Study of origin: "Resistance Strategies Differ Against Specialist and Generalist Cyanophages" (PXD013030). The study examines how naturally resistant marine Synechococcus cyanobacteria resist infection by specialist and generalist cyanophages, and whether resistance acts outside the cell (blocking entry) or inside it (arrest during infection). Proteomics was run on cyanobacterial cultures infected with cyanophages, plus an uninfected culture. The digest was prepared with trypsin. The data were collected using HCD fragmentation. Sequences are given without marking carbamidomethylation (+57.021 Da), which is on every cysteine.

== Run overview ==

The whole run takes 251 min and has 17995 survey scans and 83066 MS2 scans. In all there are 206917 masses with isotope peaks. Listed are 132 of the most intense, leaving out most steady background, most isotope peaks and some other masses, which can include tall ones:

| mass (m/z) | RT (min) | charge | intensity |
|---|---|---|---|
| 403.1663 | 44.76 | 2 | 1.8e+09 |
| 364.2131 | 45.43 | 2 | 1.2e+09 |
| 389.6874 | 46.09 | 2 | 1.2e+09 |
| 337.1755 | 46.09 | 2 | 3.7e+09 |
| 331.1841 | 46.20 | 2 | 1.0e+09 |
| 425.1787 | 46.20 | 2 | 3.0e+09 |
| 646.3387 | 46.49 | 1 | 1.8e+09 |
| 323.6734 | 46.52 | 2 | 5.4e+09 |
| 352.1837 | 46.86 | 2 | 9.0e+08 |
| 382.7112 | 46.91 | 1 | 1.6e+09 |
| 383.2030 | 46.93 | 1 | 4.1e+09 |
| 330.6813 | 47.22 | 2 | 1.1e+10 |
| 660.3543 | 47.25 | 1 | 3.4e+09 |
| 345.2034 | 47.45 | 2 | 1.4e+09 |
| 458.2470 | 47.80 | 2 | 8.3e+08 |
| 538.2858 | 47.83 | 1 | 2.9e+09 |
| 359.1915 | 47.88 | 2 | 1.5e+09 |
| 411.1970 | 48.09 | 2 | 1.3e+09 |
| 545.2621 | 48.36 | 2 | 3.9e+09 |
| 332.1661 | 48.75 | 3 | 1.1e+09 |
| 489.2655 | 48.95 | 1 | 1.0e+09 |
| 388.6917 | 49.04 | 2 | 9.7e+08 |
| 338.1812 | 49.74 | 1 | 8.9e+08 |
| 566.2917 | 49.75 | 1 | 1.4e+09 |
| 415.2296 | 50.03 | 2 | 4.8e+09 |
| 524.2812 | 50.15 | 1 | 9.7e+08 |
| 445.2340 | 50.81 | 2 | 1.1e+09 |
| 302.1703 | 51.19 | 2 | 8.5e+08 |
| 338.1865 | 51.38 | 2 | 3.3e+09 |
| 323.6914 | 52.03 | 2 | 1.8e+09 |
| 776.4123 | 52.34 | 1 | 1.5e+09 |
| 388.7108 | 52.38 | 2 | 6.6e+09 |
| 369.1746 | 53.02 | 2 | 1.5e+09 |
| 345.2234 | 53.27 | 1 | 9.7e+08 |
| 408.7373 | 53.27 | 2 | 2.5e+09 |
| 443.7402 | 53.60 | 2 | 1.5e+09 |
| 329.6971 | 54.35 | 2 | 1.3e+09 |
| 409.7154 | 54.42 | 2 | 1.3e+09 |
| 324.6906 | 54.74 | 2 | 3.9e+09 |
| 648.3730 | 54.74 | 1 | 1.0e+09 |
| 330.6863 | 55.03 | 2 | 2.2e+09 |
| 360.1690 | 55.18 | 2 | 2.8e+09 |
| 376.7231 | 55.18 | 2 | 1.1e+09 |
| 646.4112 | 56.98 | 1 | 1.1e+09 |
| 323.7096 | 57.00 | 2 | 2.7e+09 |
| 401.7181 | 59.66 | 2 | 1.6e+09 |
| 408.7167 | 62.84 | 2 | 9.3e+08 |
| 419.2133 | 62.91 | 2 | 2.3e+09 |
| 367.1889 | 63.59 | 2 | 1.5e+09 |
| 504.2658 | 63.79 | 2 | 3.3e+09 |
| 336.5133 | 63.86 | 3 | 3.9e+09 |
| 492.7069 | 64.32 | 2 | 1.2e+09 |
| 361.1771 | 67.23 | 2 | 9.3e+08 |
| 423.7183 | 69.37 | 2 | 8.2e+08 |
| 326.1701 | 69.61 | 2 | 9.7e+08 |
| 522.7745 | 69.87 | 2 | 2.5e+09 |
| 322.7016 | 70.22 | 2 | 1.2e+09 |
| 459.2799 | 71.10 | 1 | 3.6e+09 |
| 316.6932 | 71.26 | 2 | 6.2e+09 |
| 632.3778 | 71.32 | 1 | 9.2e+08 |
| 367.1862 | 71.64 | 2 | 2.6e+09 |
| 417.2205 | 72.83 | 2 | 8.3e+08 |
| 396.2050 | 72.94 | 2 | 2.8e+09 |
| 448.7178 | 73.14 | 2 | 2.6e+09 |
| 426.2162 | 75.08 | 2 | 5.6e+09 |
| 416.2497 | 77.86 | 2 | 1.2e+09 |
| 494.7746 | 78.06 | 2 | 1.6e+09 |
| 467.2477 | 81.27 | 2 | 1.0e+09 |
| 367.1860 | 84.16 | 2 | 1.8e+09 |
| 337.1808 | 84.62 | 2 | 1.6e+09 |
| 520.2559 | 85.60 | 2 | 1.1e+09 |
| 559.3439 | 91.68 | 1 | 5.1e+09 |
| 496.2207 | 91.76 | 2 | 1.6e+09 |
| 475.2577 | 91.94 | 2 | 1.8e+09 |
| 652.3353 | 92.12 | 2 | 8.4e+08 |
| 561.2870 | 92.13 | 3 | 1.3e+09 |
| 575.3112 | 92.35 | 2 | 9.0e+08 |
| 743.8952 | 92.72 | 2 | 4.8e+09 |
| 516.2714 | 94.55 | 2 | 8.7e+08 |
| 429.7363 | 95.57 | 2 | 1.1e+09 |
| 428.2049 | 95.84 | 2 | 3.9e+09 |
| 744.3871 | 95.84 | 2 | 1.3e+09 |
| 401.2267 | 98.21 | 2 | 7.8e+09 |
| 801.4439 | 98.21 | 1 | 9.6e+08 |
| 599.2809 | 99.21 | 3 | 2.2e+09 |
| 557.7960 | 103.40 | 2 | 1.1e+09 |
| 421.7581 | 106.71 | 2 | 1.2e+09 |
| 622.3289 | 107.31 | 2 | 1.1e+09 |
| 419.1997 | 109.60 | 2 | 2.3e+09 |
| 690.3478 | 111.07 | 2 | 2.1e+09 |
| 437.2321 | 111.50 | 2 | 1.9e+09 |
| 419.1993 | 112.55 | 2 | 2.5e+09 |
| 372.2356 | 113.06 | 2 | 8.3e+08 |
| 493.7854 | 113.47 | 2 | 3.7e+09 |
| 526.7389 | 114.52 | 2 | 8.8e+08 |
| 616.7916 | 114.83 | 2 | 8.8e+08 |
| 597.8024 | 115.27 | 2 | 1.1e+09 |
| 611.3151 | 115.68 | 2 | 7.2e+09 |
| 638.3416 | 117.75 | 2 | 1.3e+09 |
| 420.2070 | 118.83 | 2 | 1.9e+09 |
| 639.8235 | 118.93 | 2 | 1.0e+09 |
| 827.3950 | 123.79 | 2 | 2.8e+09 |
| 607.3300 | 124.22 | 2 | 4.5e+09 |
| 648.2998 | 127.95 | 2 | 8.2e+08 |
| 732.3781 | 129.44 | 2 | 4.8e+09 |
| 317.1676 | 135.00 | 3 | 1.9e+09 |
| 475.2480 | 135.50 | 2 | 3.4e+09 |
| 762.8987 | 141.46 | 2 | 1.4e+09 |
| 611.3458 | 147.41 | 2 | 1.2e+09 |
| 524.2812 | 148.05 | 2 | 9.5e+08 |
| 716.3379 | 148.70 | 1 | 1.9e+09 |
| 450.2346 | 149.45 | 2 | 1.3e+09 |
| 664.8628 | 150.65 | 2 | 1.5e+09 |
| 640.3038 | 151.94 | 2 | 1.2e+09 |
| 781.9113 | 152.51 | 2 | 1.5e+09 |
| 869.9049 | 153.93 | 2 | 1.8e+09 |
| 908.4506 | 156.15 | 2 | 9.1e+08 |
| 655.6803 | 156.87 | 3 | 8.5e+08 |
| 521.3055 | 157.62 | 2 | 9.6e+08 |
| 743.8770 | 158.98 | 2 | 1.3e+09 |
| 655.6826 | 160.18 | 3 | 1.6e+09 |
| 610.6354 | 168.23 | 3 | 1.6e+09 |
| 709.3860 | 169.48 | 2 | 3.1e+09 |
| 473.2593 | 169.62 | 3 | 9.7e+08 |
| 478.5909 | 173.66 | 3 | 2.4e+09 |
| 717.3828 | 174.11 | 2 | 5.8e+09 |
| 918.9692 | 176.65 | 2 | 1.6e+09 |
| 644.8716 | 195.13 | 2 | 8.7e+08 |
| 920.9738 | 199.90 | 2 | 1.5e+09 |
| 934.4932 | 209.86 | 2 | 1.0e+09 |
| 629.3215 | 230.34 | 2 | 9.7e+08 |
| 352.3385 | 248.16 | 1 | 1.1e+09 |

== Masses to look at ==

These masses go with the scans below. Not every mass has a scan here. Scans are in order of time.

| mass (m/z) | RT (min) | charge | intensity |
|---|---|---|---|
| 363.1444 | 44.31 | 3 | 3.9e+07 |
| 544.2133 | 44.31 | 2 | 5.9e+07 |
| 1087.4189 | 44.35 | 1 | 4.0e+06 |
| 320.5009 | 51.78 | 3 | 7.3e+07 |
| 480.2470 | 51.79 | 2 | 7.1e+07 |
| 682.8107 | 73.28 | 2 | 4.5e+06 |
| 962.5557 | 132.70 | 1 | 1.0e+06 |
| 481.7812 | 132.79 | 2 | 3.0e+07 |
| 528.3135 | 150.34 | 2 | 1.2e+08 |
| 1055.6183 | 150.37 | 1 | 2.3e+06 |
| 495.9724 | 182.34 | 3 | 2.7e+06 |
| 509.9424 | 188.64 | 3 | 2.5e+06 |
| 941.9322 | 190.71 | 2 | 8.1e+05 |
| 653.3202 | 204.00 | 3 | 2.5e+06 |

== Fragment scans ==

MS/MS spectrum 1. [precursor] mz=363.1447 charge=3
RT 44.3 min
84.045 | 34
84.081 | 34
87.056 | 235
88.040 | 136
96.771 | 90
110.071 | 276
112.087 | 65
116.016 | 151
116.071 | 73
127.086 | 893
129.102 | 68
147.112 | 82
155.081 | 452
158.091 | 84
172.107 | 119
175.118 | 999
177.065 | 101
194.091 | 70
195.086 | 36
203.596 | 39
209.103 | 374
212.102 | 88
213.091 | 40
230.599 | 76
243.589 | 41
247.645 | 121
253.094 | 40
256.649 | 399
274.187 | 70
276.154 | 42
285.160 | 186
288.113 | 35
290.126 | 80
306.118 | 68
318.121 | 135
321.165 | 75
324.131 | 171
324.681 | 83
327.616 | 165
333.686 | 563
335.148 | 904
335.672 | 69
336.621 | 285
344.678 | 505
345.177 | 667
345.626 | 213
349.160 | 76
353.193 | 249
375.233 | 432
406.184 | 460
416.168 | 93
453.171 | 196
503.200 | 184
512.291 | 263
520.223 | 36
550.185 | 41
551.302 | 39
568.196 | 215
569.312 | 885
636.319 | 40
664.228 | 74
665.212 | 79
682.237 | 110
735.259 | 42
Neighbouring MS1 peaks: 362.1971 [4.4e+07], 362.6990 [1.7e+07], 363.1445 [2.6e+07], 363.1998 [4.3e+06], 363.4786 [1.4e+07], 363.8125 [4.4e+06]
Sequence: AHDEDNACR
Probability correct: 0.99
Peaks accounted for: 84.05 [imm E-H2O] | 87.06 [imm N] | 88.04 [imm D] | 110.07 [imm H] | 112.09 [imm R-NH3] | 158.09 [y1-NH3] | 175.12 [y1] | 195.09 [y3-NH3^2+] | 203.60 [y3^2+] | 209.10 [b2] | 306.12 [b3-H2O] | 318.12 [y2-NH3] | 324.13 [b3] | 335.15 [y2] | 406.18 [y3] | 453.17 [b4] | 503.20 [y4-NH3] | 520.22 [y4] | 550.19 [b5-H2O] | 568.20 [b5] | 664.23 [b6-H2O] | 665.21 [b6-NH3] | 682.24 [b6] | 735.26 [b7-H2O]
Likely co-fragmented peptide: GPGHTVR (2+), giving 155.08 [b2] | 212.10 [b3] | 274.19 [y2] | 349.16 [b4] | 375.23 [y3] | 512.29 [y4] | 569.31 [y5]

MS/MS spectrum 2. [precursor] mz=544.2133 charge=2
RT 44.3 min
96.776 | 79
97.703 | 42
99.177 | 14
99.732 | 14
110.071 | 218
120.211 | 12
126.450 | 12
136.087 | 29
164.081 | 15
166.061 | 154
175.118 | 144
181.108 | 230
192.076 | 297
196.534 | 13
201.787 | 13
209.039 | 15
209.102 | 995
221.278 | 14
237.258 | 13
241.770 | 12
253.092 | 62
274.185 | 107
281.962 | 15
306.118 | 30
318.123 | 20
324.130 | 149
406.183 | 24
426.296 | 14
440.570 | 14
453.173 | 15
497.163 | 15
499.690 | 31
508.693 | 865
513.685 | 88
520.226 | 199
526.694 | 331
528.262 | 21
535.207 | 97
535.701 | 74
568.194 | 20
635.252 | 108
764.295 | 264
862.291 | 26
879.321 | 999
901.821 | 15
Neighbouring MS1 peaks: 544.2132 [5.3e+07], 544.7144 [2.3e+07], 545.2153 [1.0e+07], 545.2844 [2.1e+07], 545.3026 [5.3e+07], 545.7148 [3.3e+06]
The same neutral mass as scan 1, in a different charge state and at about the same time. Shared peaks include that scan's b2, b3, b4, b5, y1, y3 and y4.
Sequence: AHDEDNACR
Probability correct: 0.99
Peaks accounted for: 110.07 [imm H] | 175.12 [y1] | 181.11 [a2] | 209.10 [b2] | 253.09 [internal-HD] | 306.12 [b3-H2O] | 318.12 [y2-NH3] | 324.13 [b3] | 406.18 [y3] | 453.17 [b4] | 497.16 [internal-HDED] | 499.69 [y8-H2O^2+] | 508.69 [y8^2+] | 520.23 [y4] | 535.21 [p-H2O^2+] | 535.70 [p-NH3^2+] | 568.19 [b5] | 635.25 [y5] | 764.30 [y6] | 862.29 [y7-NH3] | 879.32 [y7]

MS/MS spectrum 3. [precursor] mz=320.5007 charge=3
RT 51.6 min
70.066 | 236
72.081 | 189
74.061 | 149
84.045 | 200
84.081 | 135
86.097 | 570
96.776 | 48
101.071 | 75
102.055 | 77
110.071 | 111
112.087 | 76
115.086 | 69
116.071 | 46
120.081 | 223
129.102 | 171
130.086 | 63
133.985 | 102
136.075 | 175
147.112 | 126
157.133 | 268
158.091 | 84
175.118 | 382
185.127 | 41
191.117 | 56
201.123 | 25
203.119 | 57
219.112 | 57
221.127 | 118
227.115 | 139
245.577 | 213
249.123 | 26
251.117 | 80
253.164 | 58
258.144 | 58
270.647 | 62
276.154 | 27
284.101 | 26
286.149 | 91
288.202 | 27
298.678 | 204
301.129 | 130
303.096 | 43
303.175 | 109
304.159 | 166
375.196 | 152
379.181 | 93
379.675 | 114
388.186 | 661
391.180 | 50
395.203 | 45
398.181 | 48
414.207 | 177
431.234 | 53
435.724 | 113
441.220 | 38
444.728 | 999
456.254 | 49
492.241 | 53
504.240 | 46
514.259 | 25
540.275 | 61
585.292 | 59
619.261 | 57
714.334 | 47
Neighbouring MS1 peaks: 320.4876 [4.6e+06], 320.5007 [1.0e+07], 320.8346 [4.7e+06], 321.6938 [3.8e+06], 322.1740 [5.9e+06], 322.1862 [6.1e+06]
Sequence: ALRDEAER
Probability correct: 0.99
Peaks accounted for: 84.05 [imm E-H2O] | 86.10 [imm L/I] | 102.06 [imm E] | 112.09 [imm R-NH3] | 157.13 [a2] | 158.09 [y1-NH3] | 175.12 [y1] | 185.13 [b2] | 286.15 [y2-H2O] | 301.13 [y5-H2O^2+] | 304.16 [y2] | 375.20 [y3] | 379.18 [y6-H2O^2+] | 379.68 [y6-NH3^2+] | 388.19 [y6^2+] | 435.72 [y7-H2O^2+] | 444.73 [y7^2+] | 456.25 [b4] | 504.24 [y4] | 514.26 [internal-LRDE] | 585.29 [b5] | 619.26 [y5]

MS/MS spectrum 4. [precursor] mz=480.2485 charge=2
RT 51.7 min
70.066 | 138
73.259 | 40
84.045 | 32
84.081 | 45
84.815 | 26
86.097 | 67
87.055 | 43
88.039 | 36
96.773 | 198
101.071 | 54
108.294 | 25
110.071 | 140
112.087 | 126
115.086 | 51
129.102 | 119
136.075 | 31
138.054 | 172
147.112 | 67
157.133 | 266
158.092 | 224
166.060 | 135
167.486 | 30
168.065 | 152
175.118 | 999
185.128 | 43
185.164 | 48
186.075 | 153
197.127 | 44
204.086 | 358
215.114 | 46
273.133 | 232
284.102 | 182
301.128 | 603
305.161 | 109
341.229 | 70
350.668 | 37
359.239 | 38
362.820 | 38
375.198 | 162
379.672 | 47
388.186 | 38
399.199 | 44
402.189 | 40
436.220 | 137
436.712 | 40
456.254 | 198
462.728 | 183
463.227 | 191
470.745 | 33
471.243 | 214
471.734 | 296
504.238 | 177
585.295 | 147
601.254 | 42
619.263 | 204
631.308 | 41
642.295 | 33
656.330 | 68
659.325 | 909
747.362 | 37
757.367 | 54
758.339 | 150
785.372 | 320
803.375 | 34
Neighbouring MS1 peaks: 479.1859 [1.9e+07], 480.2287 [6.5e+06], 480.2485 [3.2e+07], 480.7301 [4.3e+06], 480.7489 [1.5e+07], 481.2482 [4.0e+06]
The same neutral mass as scan 3, in a different charge state and at about the same time. Recurring here: that scan's b2, b4, b5, y1, y3, y4, y5 and y6^2+.
Sequence: ALRDEAER
Probability correct: 0.99
Peaks accounted for: 84.05 [imm E-H2O] | 86.10 [imm L/I] | 88.04 [imm D] | 112.09 [imm R-NH3] | 157.13 [a2] | 158.09 [y1-NH3] | 175.12 [y1] | 185.13 [b2] | 301.13 [y5-H2O^2+] | 341.23 [b3] | 375.20 [y3] | 379.67 [y6-NH3^2+] | 388.19 [y6^2+] | 436.22 [y7-NH3^2+] | 456.25 [b4] | 471.24 [p-H2O^2+] | 471.73 [p-NH3^2+] | 504.24 [y4] | 585.30 [b5] | 601.25 [y5-H2O] | 619.26 [y5] | 656.33 [b6] | 758.34 [y6-NH3] | 785.37 [b7]

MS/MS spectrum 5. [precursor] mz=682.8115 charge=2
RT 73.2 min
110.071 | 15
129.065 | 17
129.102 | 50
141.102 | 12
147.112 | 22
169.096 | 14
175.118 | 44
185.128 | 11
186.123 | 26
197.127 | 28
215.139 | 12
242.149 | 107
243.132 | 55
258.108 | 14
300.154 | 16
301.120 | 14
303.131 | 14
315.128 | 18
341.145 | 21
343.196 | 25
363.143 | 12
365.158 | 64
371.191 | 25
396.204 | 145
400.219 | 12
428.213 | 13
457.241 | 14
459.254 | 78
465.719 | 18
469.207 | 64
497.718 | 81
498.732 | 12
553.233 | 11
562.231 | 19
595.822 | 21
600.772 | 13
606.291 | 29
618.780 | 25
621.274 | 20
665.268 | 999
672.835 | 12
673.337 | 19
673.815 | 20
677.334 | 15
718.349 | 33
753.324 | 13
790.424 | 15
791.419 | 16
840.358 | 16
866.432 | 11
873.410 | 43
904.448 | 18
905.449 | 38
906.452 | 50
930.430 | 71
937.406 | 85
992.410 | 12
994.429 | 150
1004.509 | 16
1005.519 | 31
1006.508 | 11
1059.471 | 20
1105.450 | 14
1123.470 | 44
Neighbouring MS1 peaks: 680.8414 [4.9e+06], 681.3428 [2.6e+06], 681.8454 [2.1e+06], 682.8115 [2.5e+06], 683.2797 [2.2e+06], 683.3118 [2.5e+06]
Sequence: GALEGPSM(+15.99)M(+15.99)PGGTK
Probability correct: 0.99
Peaks accounted for: 129.07 [b2] | 129.10 [y1-H2O] | 147.11 [y1] | 242.15 [b3] | 300.15 [internal-LEG] | 343.20 [a4] | 371.19 [b4] | 400.22 [a5] | 428.21 [b5] | 459.25 [y5] | 465.72 [y10-CH4SO^2+] | 469.21 [y9^2+] | 497.72 [y10^2+] | 553.23 [y11-H2O^2+] | 606.29 [y6] | 618.78 [y12^2+] | 753.32 [y7] | 840.36 [y8] | 873.41 [y9-CH4SO] | 930.43 [y10-CH4SO] | 937.41 [y9] | 994.43 [y10] | 1059.47 [y11-CH4SO] | 1105.45 [y11-H2O] | 1123.47 [y11]

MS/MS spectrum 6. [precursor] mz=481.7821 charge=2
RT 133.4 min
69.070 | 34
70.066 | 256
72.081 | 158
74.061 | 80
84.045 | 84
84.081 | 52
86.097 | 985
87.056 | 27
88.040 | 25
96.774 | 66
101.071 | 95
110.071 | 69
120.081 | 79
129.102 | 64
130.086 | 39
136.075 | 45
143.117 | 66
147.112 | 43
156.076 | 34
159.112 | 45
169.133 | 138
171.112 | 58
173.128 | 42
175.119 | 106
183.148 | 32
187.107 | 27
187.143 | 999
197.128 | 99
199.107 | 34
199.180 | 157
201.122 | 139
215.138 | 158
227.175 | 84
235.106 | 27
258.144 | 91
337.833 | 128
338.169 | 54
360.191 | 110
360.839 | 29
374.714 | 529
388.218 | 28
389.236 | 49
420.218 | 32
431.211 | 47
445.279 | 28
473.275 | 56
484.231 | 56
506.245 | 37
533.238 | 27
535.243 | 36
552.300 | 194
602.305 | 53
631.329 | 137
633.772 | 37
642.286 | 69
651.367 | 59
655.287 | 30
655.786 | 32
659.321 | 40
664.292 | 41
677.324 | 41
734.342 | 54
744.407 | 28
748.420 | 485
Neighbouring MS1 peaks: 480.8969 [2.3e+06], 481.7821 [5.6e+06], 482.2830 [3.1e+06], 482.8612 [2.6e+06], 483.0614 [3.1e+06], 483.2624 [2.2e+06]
Sequence: TLPVYLEK
Probability correct: 0.99
Peaks accounted for: 70.07 [imm P] | 72.08 [imm V] | 74.06 [a1] | 84.05 [imm E-H2O] | 84.08 [imm K-NH3] | 86.10 [imm L/I] | 129.10 [y1-H2O] | 130.09 [y1-NH3] | 136.08 [imm Y] | 147.11 [y1] | 187.14 [a2] | 197.13 [b2-H2O] | 215.14 [b2] | 258.14 [y2-H2O] | 360.19 [internal-PVY] | 374.71 [y6^2+] | 389.24 [y3] | 473.28 [internal-LPVY] | 552.30 [y4] | 651.37 [y5] | 748.42 [y6]

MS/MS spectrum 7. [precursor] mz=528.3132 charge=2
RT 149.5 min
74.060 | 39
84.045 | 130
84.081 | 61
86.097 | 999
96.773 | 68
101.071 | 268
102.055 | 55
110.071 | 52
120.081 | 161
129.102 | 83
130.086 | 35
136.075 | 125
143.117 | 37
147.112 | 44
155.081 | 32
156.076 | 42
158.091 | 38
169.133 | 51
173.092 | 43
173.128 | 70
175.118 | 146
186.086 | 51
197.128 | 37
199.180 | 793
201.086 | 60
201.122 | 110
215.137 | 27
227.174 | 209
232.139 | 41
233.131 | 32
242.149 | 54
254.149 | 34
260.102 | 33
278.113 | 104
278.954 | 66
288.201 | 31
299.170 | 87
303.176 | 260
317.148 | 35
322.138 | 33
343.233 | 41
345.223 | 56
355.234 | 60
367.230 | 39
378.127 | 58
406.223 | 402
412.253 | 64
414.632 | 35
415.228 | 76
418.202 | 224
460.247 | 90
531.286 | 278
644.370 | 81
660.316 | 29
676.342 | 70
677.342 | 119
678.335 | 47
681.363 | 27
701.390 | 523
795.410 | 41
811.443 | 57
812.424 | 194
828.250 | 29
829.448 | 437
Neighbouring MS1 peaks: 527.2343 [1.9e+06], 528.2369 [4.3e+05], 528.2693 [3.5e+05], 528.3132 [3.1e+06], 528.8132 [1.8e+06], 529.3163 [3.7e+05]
Sequence: LIQGILDAGR
Probability correct: 0.99
Peaks accounted for: 84.05 [imm Q-NH3] | 86.10 [imm L/I] | 101.07 [imm Q] | 158.09 [y1-NH3] | 175.12 [y1] | 186.09 [internal-QG] | 199.18 [a2] | 227.17 [b2] | 232.14 [y2] | 242.15 [internal-IQ] | 299.17 [internal-IQG] | 303.18 [y3] | 355.23 [b3] | 406.22 [y8-H2O^2+] | 412.25 [b4] | 415.23 [y8^2+] | 418.20 [y4] | 531.29 [y5] | 644.37 [y6] | 701.39 [y7] | 811.44 [y8-H2O] | 812.42 [y8-NH3] | 829.45 [y8]

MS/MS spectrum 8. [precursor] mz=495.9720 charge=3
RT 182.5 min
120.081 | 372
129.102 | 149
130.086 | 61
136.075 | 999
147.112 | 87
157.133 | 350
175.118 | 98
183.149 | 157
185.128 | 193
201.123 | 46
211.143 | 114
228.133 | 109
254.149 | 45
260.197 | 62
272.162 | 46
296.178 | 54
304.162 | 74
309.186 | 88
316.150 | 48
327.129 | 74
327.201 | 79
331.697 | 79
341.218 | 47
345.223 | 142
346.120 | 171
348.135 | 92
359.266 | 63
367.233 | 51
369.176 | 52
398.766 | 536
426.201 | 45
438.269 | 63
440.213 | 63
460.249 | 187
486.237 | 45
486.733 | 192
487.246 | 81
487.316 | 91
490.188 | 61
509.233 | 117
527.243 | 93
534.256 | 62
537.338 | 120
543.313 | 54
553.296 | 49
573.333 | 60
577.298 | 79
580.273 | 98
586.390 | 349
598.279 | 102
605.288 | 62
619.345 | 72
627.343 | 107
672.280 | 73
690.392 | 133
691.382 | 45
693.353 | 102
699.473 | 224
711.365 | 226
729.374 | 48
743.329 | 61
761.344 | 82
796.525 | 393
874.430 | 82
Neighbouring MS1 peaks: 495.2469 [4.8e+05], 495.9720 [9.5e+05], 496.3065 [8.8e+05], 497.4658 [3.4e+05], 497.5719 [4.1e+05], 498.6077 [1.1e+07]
Sequence: IKETFAPLVQVLK
Probability correct: 0.99
Peaks accounted for: 120.08 [imm F] | 129.10 [y1-H2O] | 130.09 [y1-NH3] | 147.11 [y1] | 260.20 [y2] | 327.20 [internal-VQV] | 341.22 [internal-LVQ] | 359.27 [y3] | 398.77 [y7^2+] | 438.27 [internal-PLVQ] | 487.32 [y4] | 537.34 [internal-PLVQV] | 586.39 [y5] | 619.35 [b5] | 699.47 [y6] | 796.53 [y7]

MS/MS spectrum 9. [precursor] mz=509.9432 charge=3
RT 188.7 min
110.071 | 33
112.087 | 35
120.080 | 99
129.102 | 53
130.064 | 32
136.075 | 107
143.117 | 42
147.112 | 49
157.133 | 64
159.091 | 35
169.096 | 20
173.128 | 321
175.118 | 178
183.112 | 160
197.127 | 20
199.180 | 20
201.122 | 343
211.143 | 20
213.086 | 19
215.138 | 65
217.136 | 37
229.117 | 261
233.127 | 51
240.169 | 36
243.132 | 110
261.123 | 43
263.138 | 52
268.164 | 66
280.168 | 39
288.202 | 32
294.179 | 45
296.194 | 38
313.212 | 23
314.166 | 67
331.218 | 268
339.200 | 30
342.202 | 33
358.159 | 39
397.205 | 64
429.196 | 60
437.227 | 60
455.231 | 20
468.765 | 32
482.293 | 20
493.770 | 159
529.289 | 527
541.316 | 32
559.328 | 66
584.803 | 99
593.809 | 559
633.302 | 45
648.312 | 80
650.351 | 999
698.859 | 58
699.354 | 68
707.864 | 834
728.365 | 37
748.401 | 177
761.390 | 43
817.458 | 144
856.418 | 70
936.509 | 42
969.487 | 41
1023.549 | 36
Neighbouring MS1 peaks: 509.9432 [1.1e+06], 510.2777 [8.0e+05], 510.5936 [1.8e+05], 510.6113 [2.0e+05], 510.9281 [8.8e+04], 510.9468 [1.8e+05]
Sequence: LDLEAIQADLDRR
Probability correct: 0.99
Peaks accounted for: 112.09 [imm R-NH3] | 175.12 [y1] | 201.12 [a2] | 215.14 [internal-LE-CO] | 229.12 [b2] | 243.13 [internal-LE] | 280.17 [y4^2+] | 331.22 [y2] | 342.20 [b3] | 358.16 [internal-DLE] | 429.20 [internal-DLEA] | 437.23 [y7^2+] | 493.77 [y8^2+] | 529.29 [y9^2+] | 541.32 [y4-H2O] | 559.33 [y4] | 584.80 [y10-H2O^2+] | 593.81 [y10^2+] | 650.35 [y11^2+] | 698.86 [y12-H2O^2+] | 699.35 [y12-NH3^2+] | 707.86 [y12^2+] | 728.37 [y6-NH3] | 856.42 [y7-NH3] | 969.49 [b9]

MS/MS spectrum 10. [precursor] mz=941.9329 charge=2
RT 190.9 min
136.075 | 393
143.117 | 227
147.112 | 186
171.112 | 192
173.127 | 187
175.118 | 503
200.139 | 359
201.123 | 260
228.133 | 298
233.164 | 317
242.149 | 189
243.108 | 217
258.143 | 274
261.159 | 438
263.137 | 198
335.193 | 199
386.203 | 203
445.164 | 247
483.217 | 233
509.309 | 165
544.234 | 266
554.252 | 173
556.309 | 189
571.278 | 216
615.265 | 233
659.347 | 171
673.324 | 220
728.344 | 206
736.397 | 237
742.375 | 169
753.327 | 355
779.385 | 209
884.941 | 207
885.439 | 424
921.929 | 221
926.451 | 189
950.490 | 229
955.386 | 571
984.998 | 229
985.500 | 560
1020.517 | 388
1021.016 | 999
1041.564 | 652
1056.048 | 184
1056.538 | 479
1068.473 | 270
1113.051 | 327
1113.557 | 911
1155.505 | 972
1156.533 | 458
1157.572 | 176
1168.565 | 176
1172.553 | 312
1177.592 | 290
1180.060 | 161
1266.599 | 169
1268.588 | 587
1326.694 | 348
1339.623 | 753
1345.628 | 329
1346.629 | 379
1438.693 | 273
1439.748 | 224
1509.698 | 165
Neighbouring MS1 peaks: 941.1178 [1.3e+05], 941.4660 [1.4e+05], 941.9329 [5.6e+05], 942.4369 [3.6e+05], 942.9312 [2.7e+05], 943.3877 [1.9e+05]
Sequence: DSGGQVALSLSDGFCVDR
Probability correct: 0.90
Peaks accounted for: 175.12 [y1] | 243.11 [internal-GGQ] | 445.16 [b5] | 544.23 [b6] | 615.27 [b7] | 753.33 [y6] | 955.39 [y8] | 1068.47 [y9] | 1155.51 [y10] | 1268.59 [y11] | 1339.62 [y12] | 1438.69 [y13]

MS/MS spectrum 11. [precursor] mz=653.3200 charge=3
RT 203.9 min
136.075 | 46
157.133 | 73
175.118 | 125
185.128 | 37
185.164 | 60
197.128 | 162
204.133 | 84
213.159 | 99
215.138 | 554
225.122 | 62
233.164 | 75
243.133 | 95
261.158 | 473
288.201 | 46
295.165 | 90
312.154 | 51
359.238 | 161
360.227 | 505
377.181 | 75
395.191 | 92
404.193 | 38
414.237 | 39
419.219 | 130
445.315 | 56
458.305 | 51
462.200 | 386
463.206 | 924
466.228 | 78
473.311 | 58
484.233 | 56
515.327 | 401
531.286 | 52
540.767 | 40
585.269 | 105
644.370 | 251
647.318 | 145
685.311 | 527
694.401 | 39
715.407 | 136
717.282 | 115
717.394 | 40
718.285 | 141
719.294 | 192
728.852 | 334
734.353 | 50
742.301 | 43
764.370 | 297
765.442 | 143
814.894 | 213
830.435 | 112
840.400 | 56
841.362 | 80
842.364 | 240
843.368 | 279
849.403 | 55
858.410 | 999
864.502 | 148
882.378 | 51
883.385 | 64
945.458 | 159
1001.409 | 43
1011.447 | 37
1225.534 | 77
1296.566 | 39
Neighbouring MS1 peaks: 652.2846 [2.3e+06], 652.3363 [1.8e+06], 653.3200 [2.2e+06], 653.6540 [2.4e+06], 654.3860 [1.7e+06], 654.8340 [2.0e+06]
Sequence: EISTAYNVLDDEAGVALR, carrying a sodium ion in place of a proton (+21.982 Da) at an undetermined site
Probability correct: 0.85
Other candidates: EISTAYNVLDDAEGVALR plus a sodium ion in place of a proton (+21.982 Da), site not determined (0.05)
The peaks leave doubt about the order of one residue pair.
Peaks accounted for under the best match: 136.08 [imm Y] | 175.12 [y1] | 215.14 [a2] | 225.12 [b2-H2O] | 243.13 [b2] | 288.20 [y2] | 312.15 [b3-H2O] | 359.24 [y3] | 377.18 [internal-YNV] | 458.31 [y4] | 515.33 [y5] | 540.77 [y10^2+] | 647.32 [y12^2+] | 715.41 [y7] | 728.85 [y13^2+] | 764.37 [y14^2+] | 814.89 [y15^2+] | 830.44 [y8] | 849.40 [y16-H2O^2+] | 858.41 [y16^2+] | 1225.53 [b11-H2O]

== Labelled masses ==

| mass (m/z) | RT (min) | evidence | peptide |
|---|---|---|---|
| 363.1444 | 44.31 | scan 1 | AHDEDNACR |
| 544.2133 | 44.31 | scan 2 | AHDEDNACR |
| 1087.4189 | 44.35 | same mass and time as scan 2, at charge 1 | AHDEDNACR |
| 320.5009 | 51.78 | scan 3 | ALRDEAER |
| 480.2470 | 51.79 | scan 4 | ALRDEAER |
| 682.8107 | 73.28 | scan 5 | GALEGPSM(+15.99)M(+15.99)PGGTK |
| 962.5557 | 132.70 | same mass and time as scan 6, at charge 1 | TLPVYLEK |
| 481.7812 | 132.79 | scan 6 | TLPVYLEK |
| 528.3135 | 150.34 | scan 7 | LIQGILDAGR |
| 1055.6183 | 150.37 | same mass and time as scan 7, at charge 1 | LIQGILDAGR |
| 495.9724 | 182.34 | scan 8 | IKETFAPLVQVLK |
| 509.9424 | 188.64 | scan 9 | LDLEAIQADLDRR |
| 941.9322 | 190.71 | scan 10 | DSGGQVALSLSDGFCVDR |
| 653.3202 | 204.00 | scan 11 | EISTAYNVLDDEAGVALR, carrying a sodium ion in place of a proton (+21.982 Da) at an undetermined site |